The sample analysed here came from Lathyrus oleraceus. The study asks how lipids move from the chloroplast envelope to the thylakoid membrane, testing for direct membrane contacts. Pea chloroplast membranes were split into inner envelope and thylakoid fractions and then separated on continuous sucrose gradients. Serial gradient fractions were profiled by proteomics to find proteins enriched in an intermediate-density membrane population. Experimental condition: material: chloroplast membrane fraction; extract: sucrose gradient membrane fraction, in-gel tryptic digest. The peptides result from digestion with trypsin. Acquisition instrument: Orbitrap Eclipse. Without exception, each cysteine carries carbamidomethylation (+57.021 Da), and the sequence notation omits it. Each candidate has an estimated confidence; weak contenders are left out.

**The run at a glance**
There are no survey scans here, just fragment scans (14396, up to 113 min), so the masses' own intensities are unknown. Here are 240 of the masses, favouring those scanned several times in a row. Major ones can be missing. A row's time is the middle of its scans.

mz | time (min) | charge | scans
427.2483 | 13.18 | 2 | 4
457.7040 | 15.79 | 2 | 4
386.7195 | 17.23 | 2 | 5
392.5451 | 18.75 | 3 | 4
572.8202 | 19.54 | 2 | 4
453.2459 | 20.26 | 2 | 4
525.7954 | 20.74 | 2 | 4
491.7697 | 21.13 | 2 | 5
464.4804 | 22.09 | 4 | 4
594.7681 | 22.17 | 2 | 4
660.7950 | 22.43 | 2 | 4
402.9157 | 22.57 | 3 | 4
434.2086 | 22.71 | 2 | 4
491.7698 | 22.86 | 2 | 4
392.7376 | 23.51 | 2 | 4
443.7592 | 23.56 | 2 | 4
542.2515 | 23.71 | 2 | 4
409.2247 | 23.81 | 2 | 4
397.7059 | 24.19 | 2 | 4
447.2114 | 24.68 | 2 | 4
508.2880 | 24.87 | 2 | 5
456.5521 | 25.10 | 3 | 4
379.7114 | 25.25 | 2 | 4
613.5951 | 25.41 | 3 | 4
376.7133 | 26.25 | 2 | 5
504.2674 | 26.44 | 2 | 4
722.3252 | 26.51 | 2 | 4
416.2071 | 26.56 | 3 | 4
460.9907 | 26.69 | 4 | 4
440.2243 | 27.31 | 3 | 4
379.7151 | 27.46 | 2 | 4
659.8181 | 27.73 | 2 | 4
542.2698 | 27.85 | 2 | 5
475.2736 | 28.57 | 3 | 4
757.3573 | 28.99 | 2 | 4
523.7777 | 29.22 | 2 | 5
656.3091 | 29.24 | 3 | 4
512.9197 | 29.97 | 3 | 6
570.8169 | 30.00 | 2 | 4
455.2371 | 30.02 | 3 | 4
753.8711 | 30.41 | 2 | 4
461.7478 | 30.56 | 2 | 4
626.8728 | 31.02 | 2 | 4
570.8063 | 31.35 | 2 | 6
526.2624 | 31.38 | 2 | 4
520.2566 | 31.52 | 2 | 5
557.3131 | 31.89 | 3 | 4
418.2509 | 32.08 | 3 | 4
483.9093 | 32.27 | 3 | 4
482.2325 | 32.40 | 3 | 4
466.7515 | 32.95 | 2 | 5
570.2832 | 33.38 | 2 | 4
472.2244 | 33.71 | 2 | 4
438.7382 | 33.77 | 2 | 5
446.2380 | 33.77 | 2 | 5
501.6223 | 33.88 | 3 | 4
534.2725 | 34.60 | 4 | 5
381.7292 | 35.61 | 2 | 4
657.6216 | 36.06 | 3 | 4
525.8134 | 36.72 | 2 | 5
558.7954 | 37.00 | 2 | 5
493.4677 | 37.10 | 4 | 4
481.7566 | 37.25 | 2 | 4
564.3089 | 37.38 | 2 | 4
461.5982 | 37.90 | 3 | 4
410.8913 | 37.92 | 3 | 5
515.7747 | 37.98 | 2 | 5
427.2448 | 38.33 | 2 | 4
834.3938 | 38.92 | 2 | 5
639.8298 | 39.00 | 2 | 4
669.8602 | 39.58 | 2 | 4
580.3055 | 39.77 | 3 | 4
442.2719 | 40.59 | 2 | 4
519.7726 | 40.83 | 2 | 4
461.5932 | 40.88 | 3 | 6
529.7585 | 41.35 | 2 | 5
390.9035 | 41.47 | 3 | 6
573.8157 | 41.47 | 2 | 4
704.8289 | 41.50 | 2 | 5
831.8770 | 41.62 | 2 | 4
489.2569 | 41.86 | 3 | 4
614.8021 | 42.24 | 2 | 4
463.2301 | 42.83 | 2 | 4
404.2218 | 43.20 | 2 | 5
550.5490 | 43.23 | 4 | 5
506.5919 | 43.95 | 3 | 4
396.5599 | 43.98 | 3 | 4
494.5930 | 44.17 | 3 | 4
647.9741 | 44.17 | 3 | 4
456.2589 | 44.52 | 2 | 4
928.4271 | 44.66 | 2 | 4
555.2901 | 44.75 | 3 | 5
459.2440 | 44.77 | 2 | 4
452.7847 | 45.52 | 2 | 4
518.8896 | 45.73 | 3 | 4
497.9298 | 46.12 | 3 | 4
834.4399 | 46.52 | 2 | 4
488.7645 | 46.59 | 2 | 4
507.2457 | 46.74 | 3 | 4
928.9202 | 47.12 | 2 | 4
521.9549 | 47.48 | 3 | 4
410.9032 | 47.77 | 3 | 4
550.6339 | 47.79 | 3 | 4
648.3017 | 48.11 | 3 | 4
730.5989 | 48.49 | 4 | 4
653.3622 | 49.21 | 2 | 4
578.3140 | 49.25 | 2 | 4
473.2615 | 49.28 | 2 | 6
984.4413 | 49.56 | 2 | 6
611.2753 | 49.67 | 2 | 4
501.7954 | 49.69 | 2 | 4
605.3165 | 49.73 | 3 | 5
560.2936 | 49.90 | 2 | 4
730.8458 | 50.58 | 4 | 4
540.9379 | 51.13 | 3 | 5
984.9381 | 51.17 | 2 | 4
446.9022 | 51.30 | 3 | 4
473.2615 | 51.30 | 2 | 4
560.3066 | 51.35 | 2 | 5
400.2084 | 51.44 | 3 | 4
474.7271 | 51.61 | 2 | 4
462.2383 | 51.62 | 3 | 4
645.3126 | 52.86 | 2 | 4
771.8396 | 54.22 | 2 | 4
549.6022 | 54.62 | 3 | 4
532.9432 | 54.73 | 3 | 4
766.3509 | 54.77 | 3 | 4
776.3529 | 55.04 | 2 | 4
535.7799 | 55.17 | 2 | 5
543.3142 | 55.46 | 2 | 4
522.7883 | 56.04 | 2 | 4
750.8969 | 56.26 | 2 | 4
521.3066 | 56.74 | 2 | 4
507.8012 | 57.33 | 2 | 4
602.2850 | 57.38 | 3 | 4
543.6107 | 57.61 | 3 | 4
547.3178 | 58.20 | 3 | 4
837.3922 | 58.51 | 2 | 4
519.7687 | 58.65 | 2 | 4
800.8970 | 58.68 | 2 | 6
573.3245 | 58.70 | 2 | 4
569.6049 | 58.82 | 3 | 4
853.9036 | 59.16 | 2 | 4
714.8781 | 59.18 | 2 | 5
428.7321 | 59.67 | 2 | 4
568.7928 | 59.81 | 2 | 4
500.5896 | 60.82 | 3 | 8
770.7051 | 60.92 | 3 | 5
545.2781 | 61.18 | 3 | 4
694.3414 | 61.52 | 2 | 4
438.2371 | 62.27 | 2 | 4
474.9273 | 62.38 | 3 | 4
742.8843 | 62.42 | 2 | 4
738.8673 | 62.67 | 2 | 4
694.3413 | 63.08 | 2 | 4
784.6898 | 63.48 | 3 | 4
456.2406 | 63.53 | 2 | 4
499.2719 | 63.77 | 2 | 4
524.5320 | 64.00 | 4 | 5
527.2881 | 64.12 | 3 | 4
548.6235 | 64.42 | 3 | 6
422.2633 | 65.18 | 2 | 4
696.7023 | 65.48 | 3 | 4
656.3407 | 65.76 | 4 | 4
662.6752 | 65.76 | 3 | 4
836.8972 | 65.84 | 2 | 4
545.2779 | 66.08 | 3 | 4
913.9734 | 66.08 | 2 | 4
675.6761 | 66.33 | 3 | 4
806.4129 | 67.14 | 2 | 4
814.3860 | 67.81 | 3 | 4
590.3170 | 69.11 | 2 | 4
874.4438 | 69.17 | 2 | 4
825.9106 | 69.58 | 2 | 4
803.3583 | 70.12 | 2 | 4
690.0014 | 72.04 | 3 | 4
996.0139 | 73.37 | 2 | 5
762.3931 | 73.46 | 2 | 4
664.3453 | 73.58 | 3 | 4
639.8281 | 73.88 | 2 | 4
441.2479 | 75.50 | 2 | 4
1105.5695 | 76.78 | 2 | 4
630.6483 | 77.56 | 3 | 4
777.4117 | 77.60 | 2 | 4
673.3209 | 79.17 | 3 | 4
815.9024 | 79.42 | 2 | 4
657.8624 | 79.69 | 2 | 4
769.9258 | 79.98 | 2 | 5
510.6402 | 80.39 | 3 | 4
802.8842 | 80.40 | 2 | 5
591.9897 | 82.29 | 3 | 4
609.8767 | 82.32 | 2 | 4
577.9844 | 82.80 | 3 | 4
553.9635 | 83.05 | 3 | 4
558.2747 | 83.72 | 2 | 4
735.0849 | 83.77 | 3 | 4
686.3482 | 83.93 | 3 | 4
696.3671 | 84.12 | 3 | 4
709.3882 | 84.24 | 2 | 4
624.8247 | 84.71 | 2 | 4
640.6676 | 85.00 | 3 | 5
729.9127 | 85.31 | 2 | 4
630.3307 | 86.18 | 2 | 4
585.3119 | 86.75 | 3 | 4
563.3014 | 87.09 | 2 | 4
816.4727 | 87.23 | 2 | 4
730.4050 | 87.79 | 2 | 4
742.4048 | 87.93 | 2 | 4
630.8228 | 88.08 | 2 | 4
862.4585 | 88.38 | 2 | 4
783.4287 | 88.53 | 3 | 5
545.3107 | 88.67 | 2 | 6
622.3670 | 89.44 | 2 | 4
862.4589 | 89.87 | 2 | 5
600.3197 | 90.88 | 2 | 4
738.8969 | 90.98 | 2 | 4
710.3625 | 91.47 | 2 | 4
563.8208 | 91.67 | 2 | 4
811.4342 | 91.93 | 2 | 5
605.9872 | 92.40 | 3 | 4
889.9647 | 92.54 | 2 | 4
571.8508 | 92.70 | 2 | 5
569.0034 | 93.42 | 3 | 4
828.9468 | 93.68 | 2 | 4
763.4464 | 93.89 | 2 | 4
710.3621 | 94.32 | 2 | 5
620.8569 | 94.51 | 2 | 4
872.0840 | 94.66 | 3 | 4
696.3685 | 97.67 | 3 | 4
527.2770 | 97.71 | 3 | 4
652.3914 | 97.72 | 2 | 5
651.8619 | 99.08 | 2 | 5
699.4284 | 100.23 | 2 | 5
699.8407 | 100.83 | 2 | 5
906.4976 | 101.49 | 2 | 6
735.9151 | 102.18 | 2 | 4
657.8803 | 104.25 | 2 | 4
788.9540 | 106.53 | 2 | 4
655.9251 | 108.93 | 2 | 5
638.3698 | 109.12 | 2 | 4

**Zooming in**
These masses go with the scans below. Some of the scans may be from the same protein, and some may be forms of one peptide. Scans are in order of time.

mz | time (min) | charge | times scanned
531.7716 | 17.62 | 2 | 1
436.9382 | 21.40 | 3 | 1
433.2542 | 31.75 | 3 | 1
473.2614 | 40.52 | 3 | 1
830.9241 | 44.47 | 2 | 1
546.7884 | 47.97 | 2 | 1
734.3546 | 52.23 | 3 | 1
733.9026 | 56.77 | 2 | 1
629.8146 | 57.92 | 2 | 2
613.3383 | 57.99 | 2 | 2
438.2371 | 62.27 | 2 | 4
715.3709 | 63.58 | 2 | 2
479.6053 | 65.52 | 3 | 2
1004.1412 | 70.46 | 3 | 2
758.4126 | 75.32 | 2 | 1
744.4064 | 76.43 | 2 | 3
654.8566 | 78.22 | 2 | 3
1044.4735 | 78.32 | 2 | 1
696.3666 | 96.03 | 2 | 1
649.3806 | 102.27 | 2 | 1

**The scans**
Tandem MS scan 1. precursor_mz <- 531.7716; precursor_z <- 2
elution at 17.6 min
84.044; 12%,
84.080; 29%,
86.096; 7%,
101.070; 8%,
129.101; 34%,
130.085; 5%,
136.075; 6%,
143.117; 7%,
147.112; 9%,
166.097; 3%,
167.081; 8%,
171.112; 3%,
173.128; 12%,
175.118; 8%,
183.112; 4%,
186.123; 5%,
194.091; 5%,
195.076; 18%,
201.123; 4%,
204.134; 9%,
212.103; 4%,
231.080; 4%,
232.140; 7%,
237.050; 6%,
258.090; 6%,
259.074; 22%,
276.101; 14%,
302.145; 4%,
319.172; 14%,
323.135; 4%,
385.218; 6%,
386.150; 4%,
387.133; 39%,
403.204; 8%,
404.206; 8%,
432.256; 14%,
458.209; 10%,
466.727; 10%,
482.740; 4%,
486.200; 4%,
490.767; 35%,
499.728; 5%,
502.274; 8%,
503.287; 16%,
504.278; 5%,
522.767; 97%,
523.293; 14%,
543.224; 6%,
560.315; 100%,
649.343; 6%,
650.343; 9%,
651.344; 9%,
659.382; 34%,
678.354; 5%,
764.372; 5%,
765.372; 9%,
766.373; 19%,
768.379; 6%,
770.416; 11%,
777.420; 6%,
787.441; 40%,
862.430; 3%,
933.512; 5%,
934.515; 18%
Explained peaks:
mz,ion
175.118,y(1)+
232.140,y(2)+
319.172,y(3)+
432.256,y(4)+
560.315,y(6)+
659.382,y(7)+
787.441,y(8)+
276.101,b(2)+
302.145,y(3)-NH3+
770.416,y(8)-NH3+
385.218,y(8)-H2O++
212.103,b(2)-CH4SO+
258.090,b(2)-H2O+
259.074,b(2)-NH3+
386.150,b(3)-H2O+
387.133,b(3)-NH3+
486.200,b(4)-NH3+
543.224,b(5)-NH3+
101.070,a(1)+
522.767,prec-H2O++
173.128,int LS-CO
183.112,int LS-H2O
201.123,int LS
84.044,imm Q-NH3
86.096,imm L/I
Call: QM(ox)QVGALSGR, 99%

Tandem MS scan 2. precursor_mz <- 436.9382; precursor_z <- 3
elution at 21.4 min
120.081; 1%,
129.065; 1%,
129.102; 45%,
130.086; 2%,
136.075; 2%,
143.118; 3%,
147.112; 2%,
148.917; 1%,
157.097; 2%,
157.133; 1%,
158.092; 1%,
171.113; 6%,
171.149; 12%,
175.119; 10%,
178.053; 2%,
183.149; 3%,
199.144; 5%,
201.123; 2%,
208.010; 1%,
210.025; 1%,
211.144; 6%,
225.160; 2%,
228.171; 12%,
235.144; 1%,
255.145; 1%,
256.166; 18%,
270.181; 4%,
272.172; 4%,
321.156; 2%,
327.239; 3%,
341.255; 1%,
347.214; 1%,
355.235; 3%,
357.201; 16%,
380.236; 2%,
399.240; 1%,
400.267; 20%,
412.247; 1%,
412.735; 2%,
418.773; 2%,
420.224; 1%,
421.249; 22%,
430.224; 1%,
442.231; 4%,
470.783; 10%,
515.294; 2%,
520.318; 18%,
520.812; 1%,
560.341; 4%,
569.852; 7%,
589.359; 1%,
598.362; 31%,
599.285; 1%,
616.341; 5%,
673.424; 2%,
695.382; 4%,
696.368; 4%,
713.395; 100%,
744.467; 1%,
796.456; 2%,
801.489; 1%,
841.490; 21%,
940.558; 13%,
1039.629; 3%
Explained peaks:
mz,ion
175.119,y(1)+
272.172,y(2)+
400.267,y(3)+
515.294,y(4)+
616.341,y(5)+
713.395,y(6)+
357.201,y(6)++
841.490,y(7)+
421.249,y(7)++
940.558,y(8)+
470.783,y(8)++
1039.629,y(9)+
520.318,y(9)++
347.214,y(9)+++
569.852,y(10)++
380.236,y(10)+++
598.362,y(11)++
171.113,b(2)+
270.181,b(3)+
158.092,y(1)-NH3+
255.145,y(2)-NH3+
695.382,y(6)-H2O+
696.368,y(6)-NH3+
412.247,y(7)-H2O++
412.735,y(7)-NH3++
589.359,y(11)-H2O++
143.118,a(2)+
129.102,int GV-CO
157.097,int GV
171.149,int VV-CO
199.144,int VV
228.171,int VK
256.166,int GVV
327.239,int VVK
355.235,int GVVV
442.231,int KPTD
Call: LGVVVKPTDKPR, 99%

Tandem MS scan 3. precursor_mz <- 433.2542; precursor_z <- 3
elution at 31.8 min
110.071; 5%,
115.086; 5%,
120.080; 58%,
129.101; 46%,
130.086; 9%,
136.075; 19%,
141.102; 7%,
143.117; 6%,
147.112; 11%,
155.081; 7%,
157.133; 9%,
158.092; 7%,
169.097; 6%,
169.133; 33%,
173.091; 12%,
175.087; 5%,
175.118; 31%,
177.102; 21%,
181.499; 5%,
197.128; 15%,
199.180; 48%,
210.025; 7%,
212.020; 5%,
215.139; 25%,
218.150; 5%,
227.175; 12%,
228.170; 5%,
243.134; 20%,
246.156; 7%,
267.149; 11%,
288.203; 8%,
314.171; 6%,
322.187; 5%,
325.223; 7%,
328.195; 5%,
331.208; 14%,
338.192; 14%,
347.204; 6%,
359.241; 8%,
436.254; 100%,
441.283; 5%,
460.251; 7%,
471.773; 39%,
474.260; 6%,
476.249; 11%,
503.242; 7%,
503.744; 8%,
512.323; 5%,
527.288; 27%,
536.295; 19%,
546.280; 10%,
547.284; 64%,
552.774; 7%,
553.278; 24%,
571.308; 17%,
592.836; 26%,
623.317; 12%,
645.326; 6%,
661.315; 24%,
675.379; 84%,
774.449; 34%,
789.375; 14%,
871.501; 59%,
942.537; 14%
Explained peaks:
mz,ion
175.118,y(1)+
331.208,y(3)+
460.251,y(4)+
547.284,y(5)+
675.379,y(6)+
338.192,y(6)++
774.449,y(7)+
871.501,y(8)+
436.254,y(8)++
942.537,y(9)+
471.773,y(9)++
536.295,y(10)++
592.836,y(11)++
227.175,b(2)+
158.092,y(1)-NH3+
527.288,y(10)-H2O++
199.180,a(2)+
141.102,int AP-CO
169.097,int AP
169.133,int PV-CO
197.128,int PV
215.139,int LE-CO
228.170,int VK
243.134,int LE
314.171,int LEA
325.223,int PVK
Call: ILEAPVKSEGVR, 99%

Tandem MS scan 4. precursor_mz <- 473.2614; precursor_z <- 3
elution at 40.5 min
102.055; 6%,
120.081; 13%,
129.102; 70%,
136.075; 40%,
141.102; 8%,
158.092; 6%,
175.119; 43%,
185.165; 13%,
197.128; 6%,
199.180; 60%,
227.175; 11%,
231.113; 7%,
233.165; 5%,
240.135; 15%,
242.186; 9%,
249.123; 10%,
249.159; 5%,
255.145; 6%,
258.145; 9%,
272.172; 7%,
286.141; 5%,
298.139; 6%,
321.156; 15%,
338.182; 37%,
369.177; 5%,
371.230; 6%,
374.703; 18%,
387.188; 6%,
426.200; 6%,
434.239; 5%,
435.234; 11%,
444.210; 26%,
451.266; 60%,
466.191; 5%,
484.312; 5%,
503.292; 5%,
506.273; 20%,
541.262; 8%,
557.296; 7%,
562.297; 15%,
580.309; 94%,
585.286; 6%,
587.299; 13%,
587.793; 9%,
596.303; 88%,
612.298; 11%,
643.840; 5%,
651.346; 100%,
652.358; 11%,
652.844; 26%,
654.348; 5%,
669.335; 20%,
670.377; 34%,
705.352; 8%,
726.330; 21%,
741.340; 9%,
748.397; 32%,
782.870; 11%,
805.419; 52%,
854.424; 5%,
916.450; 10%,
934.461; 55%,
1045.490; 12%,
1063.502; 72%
Explained peaks:
mz,ion
175.119,y(1)+
338.182,y(2)+
451.266,y(3)+
580.309,y(4)+
651.346,y(5)+
748.397,y(6)+
374.703,y(6)++
805.419,y(7)+
934.461,y(8)+
1063.502,y(9)+
596.303,y(10)++
652.844,y(11)++
227.175,b(2)+
484.312,b(4)+
670.377,b(6)+
158.092,y(1)-NH3+
321.156,y(2)-NH3+
434.239,y(3)-NH3+
562.297,y(4)-H2O+
916.450,y(8)-H2O+
1045.490,y(9)-H2O+
587.299,y(10)-H2O++
587.793,y(10)-NH3++
643.840,y(11)-H2O++
199.180,a(2)+
240.135,int KE-H2O
242.186,int IK
258.145,int KE
298.139,int PAE
369.177,int KEE-H2O
371.230,int IKE
387.188,int KEE
444.210,int KEEG
102.055,imm E
136.075,imm Y
Call: IIKEEGPAELYR, 99%

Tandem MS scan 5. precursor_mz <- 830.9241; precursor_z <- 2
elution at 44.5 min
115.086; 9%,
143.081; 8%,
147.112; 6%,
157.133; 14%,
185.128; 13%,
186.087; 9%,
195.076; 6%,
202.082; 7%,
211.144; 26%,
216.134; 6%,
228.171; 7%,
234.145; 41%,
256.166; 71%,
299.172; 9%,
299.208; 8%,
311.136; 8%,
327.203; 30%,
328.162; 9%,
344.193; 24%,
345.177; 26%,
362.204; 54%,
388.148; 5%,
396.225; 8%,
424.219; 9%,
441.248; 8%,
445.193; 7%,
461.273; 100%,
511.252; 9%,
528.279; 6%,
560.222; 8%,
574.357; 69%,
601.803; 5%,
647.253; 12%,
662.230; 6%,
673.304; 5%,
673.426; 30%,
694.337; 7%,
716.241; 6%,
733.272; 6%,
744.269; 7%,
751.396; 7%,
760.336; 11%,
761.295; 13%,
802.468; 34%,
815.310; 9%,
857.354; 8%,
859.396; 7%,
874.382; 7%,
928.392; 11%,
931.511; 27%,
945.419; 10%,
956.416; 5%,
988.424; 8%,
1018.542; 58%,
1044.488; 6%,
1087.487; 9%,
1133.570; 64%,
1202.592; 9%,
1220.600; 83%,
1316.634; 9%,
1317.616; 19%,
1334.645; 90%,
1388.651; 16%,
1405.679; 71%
Explained peaks:
mz,ion
147.112,y(1)+
234.145,y(2)+
362.204,y(3)+
461.273,y(4)+
574.357,y(5)+
673.426,y(6)+
802.468,y(7)+
931.511,y(8)+
1018.542,y(9)+
1133.570,y(10)+
1220.600,y(11)+
1334.645,y(12)+
1405.679,y(13)+
143.081,b(2)+
256.166,b(3)+
327.203,b(4)+
441.248,b(5)+
528.279,b(6)+
988.424,b(10)+
1087.487,b(11)+
216.134,y(2)-H2O+
344.193,y(3)-H2O+
345.177,y(3)-NH3+
1202.592,y(11)-H2O+
601.803,y(11)-H2O++
1316.634,y(12)-H2O+
1317.616,y(12)-NH3+
1388.651,y(13)-NH3+
694.337,y(13)-H2O++
424.219,b(5)-NH3+
511.252,b(6)-NH3+
115.086,a(2)+
228.171,a(3)+
299.208,a(4)+
157.133,int AI-CO
185.128,int AI
186.087,int AN
202.082,int NS
299.172,int IAN
388.148,int ANSD
445.193,int SEEV
Call: AAIANSDSEEVIVQSK, 99%

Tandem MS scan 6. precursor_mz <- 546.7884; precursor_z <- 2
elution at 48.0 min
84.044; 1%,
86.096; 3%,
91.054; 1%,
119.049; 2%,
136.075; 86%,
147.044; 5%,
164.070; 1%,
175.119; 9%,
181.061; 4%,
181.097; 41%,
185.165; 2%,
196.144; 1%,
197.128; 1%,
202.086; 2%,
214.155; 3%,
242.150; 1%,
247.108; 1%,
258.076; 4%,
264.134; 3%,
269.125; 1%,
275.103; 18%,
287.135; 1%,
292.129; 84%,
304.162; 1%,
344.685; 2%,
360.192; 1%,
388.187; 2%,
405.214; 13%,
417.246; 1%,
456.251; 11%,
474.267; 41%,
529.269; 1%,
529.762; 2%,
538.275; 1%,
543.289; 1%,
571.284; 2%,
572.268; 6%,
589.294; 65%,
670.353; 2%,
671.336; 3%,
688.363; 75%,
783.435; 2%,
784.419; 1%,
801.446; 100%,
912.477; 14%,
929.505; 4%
Explained peaks:
mz,ion
175.119,y(1)+
304.162,y(2)+
417.246,y(3)+
474.267,y(4)+
589.294,y(5)+
688.363,y(6)+
344.685,y(6)++
801.446,y(7)+
929.505,y(8)+
292.129,b(2)+
405.214,b(3)+
287.135,y(2)-NH3+
571.284,y(5)-H2O+
572.268,y(5)-NH3+
670.353,y(6)-H2O+
671.336,y(6)-NH3+
783.435,y(7)-H2O+
784.419,y(7)-NH3+
912.477,y(8)-NH3+
275.103,b(2)-NH3+
388.187,b(3)-NH3+
264.134,a(2)+
538.275,prec-NH3++
214.155,int QI-CO
242.150,int QI
84.044,imm E-H2O
86.096,imm L/I
136.075,imm Y
Call: YQIVN(deam)GLER, 99%

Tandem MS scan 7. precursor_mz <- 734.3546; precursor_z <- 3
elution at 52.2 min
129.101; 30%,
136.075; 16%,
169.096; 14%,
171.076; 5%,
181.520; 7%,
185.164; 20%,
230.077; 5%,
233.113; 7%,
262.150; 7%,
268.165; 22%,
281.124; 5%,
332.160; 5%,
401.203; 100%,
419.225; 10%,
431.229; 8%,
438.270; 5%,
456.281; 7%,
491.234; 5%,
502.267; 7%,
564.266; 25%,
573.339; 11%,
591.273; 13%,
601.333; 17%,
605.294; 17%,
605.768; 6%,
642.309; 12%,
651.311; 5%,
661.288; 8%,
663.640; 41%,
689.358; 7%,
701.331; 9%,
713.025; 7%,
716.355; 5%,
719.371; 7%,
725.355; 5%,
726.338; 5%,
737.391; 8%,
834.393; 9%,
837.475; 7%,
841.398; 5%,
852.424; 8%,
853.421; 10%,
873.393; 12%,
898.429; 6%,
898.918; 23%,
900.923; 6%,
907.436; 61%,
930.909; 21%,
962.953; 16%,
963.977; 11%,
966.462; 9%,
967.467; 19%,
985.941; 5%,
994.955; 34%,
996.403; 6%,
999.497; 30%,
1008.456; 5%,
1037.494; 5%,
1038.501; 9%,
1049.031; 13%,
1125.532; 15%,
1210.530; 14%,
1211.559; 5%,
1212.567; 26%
Explained peaks:
mz,ion
419.225,y(5)+
591.273,y(7)+
719.371,y(8)+
834.393,y(9)+
491.234,y(10)++
1210.530,y(13)+
605.768,y(13)++
726.338,y(15)++
873.393,y(17)++
930.909,y(18)++
994.955,y(19)++
663.640,y(19)+++
701.331,y(20)+++
456.281,b(4)+
129.101,y(1)-H2O+
661.288,y(14)-NH3++
841.398,y(17)-CH4SO++
962.953,y(19)-CH4SO++
985.941,y(19)-H2O++
438.270,b(4)-H2O+
185.164,a(2)+
713.025,prec-CH4SO+++
230.077,int GGD
Call: VIKDFM(ox)IQGGDFDKGN(deam)GTGGK, 95%

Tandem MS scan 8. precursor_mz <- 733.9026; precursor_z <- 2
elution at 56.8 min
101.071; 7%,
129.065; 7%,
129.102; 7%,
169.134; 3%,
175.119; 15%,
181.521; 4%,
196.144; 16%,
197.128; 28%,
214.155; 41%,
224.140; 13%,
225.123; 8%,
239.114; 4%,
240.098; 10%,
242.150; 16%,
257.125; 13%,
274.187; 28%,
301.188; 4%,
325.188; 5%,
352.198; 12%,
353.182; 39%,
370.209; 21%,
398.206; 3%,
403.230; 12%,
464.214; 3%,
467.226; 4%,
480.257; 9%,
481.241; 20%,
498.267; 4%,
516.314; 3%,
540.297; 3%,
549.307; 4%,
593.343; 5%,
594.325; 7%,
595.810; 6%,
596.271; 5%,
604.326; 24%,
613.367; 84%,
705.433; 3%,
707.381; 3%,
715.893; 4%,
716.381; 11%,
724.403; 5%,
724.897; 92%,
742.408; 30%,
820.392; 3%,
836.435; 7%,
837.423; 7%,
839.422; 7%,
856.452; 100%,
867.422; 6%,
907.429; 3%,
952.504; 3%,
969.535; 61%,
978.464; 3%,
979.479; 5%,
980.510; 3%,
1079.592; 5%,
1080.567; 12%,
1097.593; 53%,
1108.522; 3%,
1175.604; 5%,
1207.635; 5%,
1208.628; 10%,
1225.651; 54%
Explained peaks:
mz,ion
175.119,y(1)+
274.187,y(2)+
403.230,y(3)+
516.314,y(4)+
613.367,y(5)+
742.408,y(6)+
856.452,y(7)+
969.535,y(8)+
1097.593,y(9)+
549.307,y(9)++
1225.651,y(10)+
242.150,b(2)+
370.209,b(3)+
498.267,b(4)+
724.403,y(6)-H2O+
839.422,y(7)-NH3+
952.504,y(8)-NH3+
1079.592,y(9)-H2O+
1080.567,y(9)-NH3+
540.297,y(9)-H2O++
1207.635,y(10)-H2O+
1208.628,y(10)-NH3+
604.326,y(10)-H2O++
224.140,b(2)-H2O+
225.123,b(2)-NH3+
352.198,b(3)-H2O+
353.182,b(3)-NH3+
480.257,b(4)-H2O+
481.241,b(4)-NH3+
593.343,b(5)-H2O+
594.325,b(5)-NH3+
707.381,b(6)-H2O+
1175.604,b(10)-H2O+
101.071,a(1)+
214.155,a(2)+
724.897,prec-H2O++
257.125,int QQ
Call: QIQQLNEPIEVR, 99%

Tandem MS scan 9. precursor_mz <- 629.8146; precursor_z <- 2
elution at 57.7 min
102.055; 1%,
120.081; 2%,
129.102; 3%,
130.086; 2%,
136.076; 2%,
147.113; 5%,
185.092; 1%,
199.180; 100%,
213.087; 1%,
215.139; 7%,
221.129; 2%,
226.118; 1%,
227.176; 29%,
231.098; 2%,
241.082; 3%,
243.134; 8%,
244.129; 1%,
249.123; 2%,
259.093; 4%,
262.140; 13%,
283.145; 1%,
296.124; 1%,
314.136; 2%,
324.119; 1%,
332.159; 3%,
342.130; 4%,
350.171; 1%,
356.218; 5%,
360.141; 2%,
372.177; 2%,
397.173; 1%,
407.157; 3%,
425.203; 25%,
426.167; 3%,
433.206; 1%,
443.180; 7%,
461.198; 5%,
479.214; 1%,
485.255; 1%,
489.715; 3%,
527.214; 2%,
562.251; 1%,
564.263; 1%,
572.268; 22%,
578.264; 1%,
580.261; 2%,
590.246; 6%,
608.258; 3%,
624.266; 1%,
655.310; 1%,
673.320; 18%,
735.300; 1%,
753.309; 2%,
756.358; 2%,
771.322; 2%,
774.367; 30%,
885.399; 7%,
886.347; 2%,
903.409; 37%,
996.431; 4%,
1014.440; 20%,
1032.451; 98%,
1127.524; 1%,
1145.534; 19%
Explained peaks:
mz,ion
147.113,y(1)+
262.140,y(2)+
425.203,y(3)+
572.268,y(4)+
673.320,y(5)+
774.367,y(6)+
903.409,y(7)+
1032.451,y(8)+
1145.534,y(9)+
227.176,b(2)+
356.218,b(3)+
129.102,y(1)-H2O+
130.086,y(1)-NH3+
244.129,y(2)-H2O+
655.310,y(5)-H2O+
756.358,y(6)-H2O+
885.399,y(7)-H2O+
1014.440,y(8)-H2O+
1127.524,y(9)-H2O+
564.263,y(9)-H2O++
199.180,a(2)+
213.087,int ET-H2O
215.139,int LE-CO
221.129,int TF-CO
231.098,int ET
241.082,int EE-H2O
243.134,int LE
249.123,int TF
259.093,int EE
332.159,int TTF-H2O
342.130,int EET-H2O
350.171,int TTF
360.141,int EET
372.177,int LEE
426.167,int FYD
479.214,int ETTF
527.214,int TFYD
102.055,imm E
120.081,imm F
136.076,imm Y
Call: LLEETTFYDK, 99%

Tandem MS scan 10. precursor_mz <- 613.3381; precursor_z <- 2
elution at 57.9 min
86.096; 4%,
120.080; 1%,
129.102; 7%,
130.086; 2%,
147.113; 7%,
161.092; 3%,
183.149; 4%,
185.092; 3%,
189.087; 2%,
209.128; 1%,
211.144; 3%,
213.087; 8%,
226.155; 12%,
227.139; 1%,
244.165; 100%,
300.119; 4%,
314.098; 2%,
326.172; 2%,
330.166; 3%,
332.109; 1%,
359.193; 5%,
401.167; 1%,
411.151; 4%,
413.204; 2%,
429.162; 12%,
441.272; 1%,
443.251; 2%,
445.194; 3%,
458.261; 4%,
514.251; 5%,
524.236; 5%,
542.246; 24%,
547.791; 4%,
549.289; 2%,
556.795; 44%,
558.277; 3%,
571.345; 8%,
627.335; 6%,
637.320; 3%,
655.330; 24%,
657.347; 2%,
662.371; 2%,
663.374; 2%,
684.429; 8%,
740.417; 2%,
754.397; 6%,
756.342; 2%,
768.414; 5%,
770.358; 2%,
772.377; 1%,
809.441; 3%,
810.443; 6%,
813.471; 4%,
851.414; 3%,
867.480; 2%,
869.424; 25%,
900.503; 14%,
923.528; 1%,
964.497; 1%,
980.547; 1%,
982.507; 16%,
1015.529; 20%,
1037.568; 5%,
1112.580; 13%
Explained peaks:
mz,ion
147.113,y(1)+
244.165,y(2)+
359.193,y(3)+
458.261,y(4)+
571.345,y(5)+
684.429,y(6)+
813.471,y(7)+
900.503,y(8)+
1015.529,y(9)+
1112.580,y(10)+
556.795,y(10)++
211.144,b(2)+
326.172,b(3)+
413.204,b(4)+
542.246,b(5)+
655.330,b(6)+
768.414,b(7)+
867.480,b(8)+
982.507,b(9)+
129.102,y(1)-H2O+
130.086,y(1)-NH3+
226.155,y(2)-H2O+
227.139,y(2)-NH3+
547.791,y(10)-H2O++
524.236,b(5)-H2O+
637.320,b(6)-H2O+
964.497,b(9)-H2O+
183.149,a(2)+
514.251,a(5)+
627.335,a(6)+
740.417,a(7)+
185.092,int PD-CO
213.087,int PD
300.119,int PDS
314.098,int DSE-H2O
330.166,int SEI
332.109,int DSE
429.162,int PDSE
441.272,int IIVD
443.251,int SEII
445.194,int DSEI
86.096,imm L/I
Call: IPDSEIIVDPK, 99%

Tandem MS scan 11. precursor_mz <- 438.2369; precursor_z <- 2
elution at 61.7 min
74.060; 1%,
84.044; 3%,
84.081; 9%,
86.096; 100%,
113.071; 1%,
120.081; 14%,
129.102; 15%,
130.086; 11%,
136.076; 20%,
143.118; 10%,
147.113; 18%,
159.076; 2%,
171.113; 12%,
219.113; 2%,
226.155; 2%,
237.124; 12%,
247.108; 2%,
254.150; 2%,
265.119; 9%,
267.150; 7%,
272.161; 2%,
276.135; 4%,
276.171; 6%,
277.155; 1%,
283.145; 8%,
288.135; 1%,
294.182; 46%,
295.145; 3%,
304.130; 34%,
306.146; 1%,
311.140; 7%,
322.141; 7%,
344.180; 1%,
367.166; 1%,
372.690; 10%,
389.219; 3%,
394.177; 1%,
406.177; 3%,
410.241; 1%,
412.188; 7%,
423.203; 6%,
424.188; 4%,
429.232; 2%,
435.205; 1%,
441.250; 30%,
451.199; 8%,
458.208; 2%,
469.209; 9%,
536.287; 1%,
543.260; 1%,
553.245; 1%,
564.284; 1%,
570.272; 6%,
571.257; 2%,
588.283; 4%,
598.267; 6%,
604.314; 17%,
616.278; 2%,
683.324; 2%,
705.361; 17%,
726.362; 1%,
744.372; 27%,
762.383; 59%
Explained peaks:
mz,ion
147.113,y(1)+
294.182,y(2)+
441.250,y(3)+
604.314,y(4)+
705.361,y(5)+
762.383,y(6)+
171.113,b(2)+
272.161,b(3)+
129.102,y(1)-H2O+
130.086,y(1)-NH3+
276.171,y(2)-H2O+
277.155,y(2)-NH3+
344.180,y(5)-H2O++
744.372,y(6)-H2O+
372.690,y(6)-H2O++
254.150,b(3)-H2O+
564.284,b(5)-H2O+
143.118,a(2)+
429.232,prec-H2O++
159.076,int GT
237.124,int TY-CO
247.108,int TY-H2O
265.119,int TY
267.150,int FF-CO
283.145,int YF-CO
295.145,int FF
304.130,int GTY-H2O
311.140,int YF
322.141,int GTY
394.177,int TYF-H2O
412.188,int TYF
458.208,int YFF
469.209,int GTYF
74.060,imm T
84.081,imm K-NH3
86.096,imm L/I
120.081,imm F
136.076,imm Y
Call: LGTYFFK, 99%

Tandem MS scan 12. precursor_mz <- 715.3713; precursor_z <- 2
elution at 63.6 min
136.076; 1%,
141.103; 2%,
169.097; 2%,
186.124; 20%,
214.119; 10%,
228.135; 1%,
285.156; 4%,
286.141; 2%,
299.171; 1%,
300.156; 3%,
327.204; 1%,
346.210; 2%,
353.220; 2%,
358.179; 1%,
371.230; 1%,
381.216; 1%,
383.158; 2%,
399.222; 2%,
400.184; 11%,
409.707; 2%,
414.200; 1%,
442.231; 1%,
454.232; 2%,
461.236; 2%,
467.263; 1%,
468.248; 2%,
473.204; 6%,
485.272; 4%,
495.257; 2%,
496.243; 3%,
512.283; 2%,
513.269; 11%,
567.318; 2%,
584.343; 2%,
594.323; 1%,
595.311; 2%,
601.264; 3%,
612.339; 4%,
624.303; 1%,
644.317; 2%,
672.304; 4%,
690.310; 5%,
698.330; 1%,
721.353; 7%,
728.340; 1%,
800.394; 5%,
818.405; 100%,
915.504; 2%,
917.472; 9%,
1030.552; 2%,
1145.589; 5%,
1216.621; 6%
Explained peaks: no assignments
Call: none found

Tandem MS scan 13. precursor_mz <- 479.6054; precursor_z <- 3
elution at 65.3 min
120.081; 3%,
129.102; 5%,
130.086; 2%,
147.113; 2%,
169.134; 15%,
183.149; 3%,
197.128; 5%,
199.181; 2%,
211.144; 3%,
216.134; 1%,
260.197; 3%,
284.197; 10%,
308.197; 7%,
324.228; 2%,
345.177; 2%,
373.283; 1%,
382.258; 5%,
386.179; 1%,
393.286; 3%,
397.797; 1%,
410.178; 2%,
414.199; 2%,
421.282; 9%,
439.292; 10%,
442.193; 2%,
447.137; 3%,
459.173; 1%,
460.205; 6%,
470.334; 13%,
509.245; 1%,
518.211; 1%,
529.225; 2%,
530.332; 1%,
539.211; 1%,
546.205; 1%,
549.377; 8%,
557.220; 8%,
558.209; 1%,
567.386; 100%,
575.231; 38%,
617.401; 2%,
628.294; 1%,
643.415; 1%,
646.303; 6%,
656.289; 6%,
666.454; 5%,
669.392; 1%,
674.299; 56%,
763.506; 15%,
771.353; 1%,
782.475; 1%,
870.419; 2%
Explained peaks:
mz,ion
147.113,y(1)+
260.197,y(2)+
373.283,y(3)+
470.334,y(4)+
567.386,y(5)+
284.197,y(5)++
666.454,y(6)+
763.506,y(7)+
382.258,y(7)++
216.134,b(2)+
345.177,b(3)+
460.205,b(4)+
575.231,b(5)+
674.299,b(6)+
771.353,b(7)+
386.179,b(7)++
870.419,b(8)+
129.102,y(1)-H2O+
130.086,y(1)-NH3+
442.193,b(4)-H2O+
557.220,b(5)-H2O+
558.209,b(5)-NH3+
656.289,b(6)-H2O+
646.303,a(6)+
169.134,int VP-CO
183.149,int PL-CO
197.128,int VP
211.144,int PL
308.197,int PPL
324.228,int PLL
421.282,int PPLL
447.137,int SEDD
459.173,int EDDV
617.401,int PVPPLL
Call: KSEDDVPVPPLLK, 99%

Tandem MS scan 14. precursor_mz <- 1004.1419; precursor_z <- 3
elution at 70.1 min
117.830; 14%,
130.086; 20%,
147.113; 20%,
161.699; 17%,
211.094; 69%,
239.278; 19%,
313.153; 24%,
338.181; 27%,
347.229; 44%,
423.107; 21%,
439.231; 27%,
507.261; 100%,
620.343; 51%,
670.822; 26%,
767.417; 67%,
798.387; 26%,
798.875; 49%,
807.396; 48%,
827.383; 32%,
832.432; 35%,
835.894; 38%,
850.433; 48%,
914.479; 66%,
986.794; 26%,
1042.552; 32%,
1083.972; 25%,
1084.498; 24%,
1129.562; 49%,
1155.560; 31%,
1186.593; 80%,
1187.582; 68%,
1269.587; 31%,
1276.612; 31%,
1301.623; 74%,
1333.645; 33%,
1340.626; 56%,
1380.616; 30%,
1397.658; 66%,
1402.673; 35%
Explained peaks:
mz,ion
147.113,y(1)+
347.229,y(3)+
507.261,y(4)+
620.343,y(5)+
767.417,y(6)+
914.479,y(7)+
1042.552,y(8)+
1129.562,y(9)+
1186.593,y(10)+
1301.623,y(11)+
1402.673,y(12)+
807.396,y(14)++
835.894,y(15)++
338.181,b(3)+
439.231,b(4)+
850.433,b(9)+
1084.498,b(11)+
1155.560,b(12)+
1269.587,b(13)+
1340.626,b(14)+
670.822,b(14)++
1397.658,b(15)+
130.086,y(1)-NH3+
798.387,y(14)-H2O++
798.875,y(14)-NH3++
827.383,y(15)-NH3++
832.432,b(9)-H2O+
1333.645,b(15)-CH4SO+
1380.616,b(15)-NH3+
313.153,int PNT
Call: LSHTGPGTVSM(ox)ANAGPNTN(deam)GSQFFICTVK, 95%

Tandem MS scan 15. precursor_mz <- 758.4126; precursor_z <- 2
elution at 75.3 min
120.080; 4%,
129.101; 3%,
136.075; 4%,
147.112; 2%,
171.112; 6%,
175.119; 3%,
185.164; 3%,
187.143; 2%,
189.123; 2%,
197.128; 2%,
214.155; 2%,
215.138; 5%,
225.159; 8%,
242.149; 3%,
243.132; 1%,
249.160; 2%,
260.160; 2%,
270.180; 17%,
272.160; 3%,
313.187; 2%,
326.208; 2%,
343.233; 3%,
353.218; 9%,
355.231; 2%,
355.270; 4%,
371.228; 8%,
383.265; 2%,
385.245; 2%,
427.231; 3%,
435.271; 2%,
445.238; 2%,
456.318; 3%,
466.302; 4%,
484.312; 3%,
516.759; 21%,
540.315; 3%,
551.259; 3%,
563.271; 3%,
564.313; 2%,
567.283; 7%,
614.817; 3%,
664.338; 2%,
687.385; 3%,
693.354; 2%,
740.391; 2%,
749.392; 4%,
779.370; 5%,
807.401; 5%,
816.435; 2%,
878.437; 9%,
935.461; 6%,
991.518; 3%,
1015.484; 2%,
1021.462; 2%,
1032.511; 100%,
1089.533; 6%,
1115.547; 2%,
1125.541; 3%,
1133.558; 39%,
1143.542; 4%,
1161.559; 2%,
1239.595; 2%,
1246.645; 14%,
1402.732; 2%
Explained peaks:
mz,ion
175.119,y(1)+
435.271,y(3)+
564.313,y(4)+
693.354,y(5)+
807.401,y(6)+
935.461,y(7)+
1032.511,y(8)+
516.759,y(8)++
1133.558,y(9)+
567.283,y(9)++
1246.645,y(10)+
1402.732,y(12)+
171.112,b(2)+
270.180,b(3)+
383.265,b(4)+
484.312,b(5)+
1015.484,y(8)-NH3+
1115.547,y(9)-H2O+
614.817,y(10)-H2O++
466.302,b(5)-H2O+
355.270,a(4)+
456.318,a(5)+
187.143,int IT-CO
197.128,int IT-H2O
215.138,int IT
371.228,int GVIT
120.080,imm F
Call: IGVITPQNEEFLR, 99%

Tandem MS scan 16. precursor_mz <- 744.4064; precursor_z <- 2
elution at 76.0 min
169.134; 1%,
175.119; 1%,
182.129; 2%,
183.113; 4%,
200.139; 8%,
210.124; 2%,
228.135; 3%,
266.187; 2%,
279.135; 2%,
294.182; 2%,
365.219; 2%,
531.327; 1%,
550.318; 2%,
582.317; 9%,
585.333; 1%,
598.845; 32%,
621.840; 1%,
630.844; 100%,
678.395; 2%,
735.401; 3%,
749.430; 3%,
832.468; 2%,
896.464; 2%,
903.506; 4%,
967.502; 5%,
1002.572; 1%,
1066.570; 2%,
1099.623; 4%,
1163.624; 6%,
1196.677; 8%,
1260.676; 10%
Explained peaks:
mz,ion
175.119,y(1)+
531.327,y(5)+
678.395,y(6)+
749.430,y(7)+
896.464,y(8)+
967.502,y(9)+
1066.570,y(10)+
1163.624,y(11)+
582.317,y(11)++
1260.676,y(12)+
630.844,y(12)++
228.135,b(2)+
832.468,y(8)-CH4SO+
903.506,y(9)-CH4SO+
1002.572,y(10)-CH4SO+
1099.623,y(11)-CH4SO+
550.318,y(11)-CH4SO++
1196.677,y(12)-CH4SO+
598.845,y(12)-CH4SO++
621.840,y(12)-H2O++
210.124,b(2)-H2O+
200.139,a(2)+
735.401,prec-H2O++
294.182,int VPP
365.219,int PPVA
Call: QVPPVAM(ox)AFTVGVR, 99%

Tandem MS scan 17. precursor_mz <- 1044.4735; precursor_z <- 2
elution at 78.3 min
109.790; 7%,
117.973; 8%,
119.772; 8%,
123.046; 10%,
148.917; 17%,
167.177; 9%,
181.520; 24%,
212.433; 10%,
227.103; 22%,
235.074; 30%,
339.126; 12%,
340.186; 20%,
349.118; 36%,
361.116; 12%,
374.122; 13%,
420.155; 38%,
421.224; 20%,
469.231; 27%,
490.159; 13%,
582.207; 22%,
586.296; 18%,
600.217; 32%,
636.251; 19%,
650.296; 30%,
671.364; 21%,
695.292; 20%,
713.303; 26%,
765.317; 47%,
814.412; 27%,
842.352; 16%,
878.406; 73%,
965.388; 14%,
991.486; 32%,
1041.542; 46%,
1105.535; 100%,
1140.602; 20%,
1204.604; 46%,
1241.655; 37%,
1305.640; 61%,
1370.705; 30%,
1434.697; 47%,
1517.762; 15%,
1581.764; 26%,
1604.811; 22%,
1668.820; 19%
Explained peaks:
mz,ion
421.224,y(3)+
650.296,y(5)+
765.317,y(6)+
878.406,y(7)+
991.486,y(8)+
1105.535,y(9)+
1204.604,y(10)+
1305.640,y(11)+
1434.697,y(12)+
1581.764,y(13)+
235.074,b(2)+
349.118,b(3)+
420.155,b(4)+
586.296,y(5)-CH4SO+
814.412,y(7)-CH4SO+
1041.542,y(9)-CH4SO+
1140.602,y(10)-CH4SO+
1241.655,y(11)-CH4SO+
1517.762,y(13)-CH4SO+
490.159,b(5)-NH3+
636.251,b(6)-H2O+
Call: SM(ox)NASFETVNILDNDM(ox)VR, 99%

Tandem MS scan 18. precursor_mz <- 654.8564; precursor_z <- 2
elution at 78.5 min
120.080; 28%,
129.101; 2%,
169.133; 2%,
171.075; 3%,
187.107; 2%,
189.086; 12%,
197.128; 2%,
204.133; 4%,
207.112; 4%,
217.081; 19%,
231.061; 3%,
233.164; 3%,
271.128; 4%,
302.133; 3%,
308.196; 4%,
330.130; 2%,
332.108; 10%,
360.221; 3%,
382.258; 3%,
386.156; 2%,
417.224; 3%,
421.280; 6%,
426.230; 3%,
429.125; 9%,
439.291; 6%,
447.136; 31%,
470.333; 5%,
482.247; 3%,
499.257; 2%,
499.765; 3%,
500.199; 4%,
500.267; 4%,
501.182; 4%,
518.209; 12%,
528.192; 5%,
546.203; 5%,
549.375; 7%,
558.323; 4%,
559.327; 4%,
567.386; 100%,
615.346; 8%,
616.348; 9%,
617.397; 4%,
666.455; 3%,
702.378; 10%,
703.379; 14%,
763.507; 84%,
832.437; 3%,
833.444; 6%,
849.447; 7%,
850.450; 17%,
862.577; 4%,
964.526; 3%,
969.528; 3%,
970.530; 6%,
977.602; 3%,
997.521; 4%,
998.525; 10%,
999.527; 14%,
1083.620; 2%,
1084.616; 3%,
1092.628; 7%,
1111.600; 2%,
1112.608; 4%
Against scan 13, this peptide measures about 128.10 Da lighter. Recurring here: scan 13's y(4)+, y(5)+, y(6)+, y(7)+ and y(7)++. Shifted by that mass: scan 13's b(3)+ to 217.081 (b(2)+ here), b(4)+ to 332.108 (b(3)+ here), b(5)+ to 447.136 (b(4)+ here), b(6)+ to 546.203 (b(5)+ here).
Explained peaks:
mz,ion
470.333,y(4)+
567.386,y(5)+
666.455,y(6)+
763.507,y(7)+
382.258,y(7)++
862.577,y(8)+
977.602,y(9)+
1092.628,y(10)+
217.081,b(2)+
332.108,b(3)+
447.136,b(4)+
546.203,b(5)+
129.101,y(1)-H2O+
429.125,b(4)-H2O+
528.192,b(5)-H2O+
189.086,a(2)+
518.209,a(5)+
169.133,int VP-CO
197.128,int VP
231.061,int DD
308.196,int PPL
330.130,int DDV
421.280,int PPLL
617.397,int PVPPLL
Call: SEDDVPVPPLLK, 99%

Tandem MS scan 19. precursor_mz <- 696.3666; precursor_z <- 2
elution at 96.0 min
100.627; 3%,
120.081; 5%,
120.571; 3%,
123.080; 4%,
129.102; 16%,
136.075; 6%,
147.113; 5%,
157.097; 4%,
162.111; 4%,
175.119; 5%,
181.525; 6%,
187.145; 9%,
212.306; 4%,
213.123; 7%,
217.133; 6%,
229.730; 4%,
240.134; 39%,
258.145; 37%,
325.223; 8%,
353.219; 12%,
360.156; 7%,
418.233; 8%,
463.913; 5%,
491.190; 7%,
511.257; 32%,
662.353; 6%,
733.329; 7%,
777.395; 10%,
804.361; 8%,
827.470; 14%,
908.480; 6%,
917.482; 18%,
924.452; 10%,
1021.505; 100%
Explained peaks:
mz,ion
147.113,y(1)+
418.233,y(4)+
662.353,y(6)+
777.395,y(7)+
924.452,y(8)+
1021.505,y(9)+
511.257,y(9)++
157.097,b(2)+
258.145,b(3)+
240.134,b(3)-H2O+
353.219,b(4)-H2O+
129.102,a(2)+
360.156,int PFD
733.329,int PFDMLE
120.081,imm F
Call: GVTLPFDMLEAAK, 99%

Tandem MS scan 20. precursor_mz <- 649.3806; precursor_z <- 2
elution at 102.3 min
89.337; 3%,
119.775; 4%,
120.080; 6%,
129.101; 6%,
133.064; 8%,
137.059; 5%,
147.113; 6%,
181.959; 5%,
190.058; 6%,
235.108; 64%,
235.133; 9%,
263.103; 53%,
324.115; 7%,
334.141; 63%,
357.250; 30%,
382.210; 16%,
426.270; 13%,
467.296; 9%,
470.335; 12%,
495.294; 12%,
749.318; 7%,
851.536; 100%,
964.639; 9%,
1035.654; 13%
Explained peaks:
mz,ion
147.113,y(1)+
357.250,y(3)+
470.335,y(4)+
851.536,y(8)+
426.270,y(8)++
1035.654,y(10)+
263.103,b(2)+
334.141,b(3)+
129.101,y(1)-H2O+
235.108,a(2)+
382.210,int LPNG
495.294,int PNGLL
120.080,imm F
Call: DFALPNGLLPLK, 99%

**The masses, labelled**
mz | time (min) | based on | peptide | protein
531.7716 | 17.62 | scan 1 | QM(ox)QVGALSGR | Adenine nucleotide transporter bt1 (A0A9D4WKY1)
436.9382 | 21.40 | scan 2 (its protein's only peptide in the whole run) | LGVVVKPTDKPR | 30S ribosomal protein 3, chloroplastic (A0A9D4YP99) (rests on one peptide)
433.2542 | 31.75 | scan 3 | ILEAPVKSEGVR | TATC
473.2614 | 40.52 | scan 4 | IIKEEGPAELYR | Adenine nucleotide transporter bt1 (A0A9D4WKY1)
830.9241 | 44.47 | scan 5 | AAIANSDSEEVIVQSK | Peptidyl-prolyl cis-trans isomerase (A0A9D5ABT5)
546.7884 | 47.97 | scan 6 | YQIVN(deam)GLER | Protein RETICULATA, chloroplastic (A0A9D4Y2F9)
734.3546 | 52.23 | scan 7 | VIKDFM(ox)IQGGDFDKGN(deam)GTGGK | Peptidyl-prolyl cis-trans isomerase (A0A9D5ABT5)
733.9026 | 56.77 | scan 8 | QIQQLNEPIEVR | S1 motif domain-containing protein (A0A9D4WEK3)
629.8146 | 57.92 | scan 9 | LLEETTFYDK | Uncharacterized protein (A0A9D4XFB2)
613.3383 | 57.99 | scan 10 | IPDSEIIVDPK | Protein FLUORESCENT IN BLUE LIGHT, chloroplastic (A0A9D5AX20)
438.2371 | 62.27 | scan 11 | LGTYFFK | Protein RETICULATA, chloroplastic (A0A9D4Y2F9)
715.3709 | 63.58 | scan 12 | unlabelled | -
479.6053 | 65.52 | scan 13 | KSEDDVPVPPLLK | Protein RETICULATA, chloroplastic (A0A9D4Y2F9)
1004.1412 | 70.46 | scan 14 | LSHTGPGTVSM(ox)ANAGPNTN(deam)GSQFFICTVK | Peptidyl-prolyl cis-trans isomerase (A0A9D5ABT5)
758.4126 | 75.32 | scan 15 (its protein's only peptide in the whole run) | IGVITPQNEEFLR | DUF7887 domain-containing protein (A0A9D4X6R6) (rests on one peptide)
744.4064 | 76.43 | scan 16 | QVPPVAM(ox)AFTVGVR | Protein RETICULATA, chloroplastic (A0A9D4Y2F9)
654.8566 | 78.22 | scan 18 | SEDDVPVPPLLK | Protein RETICULATA, chloroplastic (A0A9D4Y2F9)
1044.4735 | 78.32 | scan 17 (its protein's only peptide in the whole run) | SM(ox)NASFETVNILDNDM(ox)VR | Monothiol glutaredoxin-S14 (A0A9D4XWX3) (rests on one peptide)
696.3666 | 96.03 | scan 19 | GVTLPFDMLEAAK | Protein RETICULATA, chloroplastic (A0A9D4Y2F9)
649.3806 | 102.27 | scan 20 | DFALPNGLLPLK | Uncharacterized protein (A0A9D4XT07)

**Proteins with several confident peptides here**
- Scans 1 and 4: 2 peptides of Adenine nucleotide transporter bt1 (KIW84_051024, A0A9D4WKY1). These scans cover residues 252-263 and 328-337 of its 395 residues.
- Scans 5, 7 and 14: 3 peptides of Peptidyl-prolyl cis-trans isomerase (KIW84_066604, A0A9D5ABT5). These scans cover residues 64-79, 137-157 and 171-199 of its 249 residues.
- Scans 6, 11, 13, 16, 18 and 19: 6 peptides of Protein RETICULATA, chloroplastic (KIW84_034296, A0A9D4Y2F9). These scans cover residues 177-189, 329-335, 366-378, 395-403 and 413-426 of its 447 residues.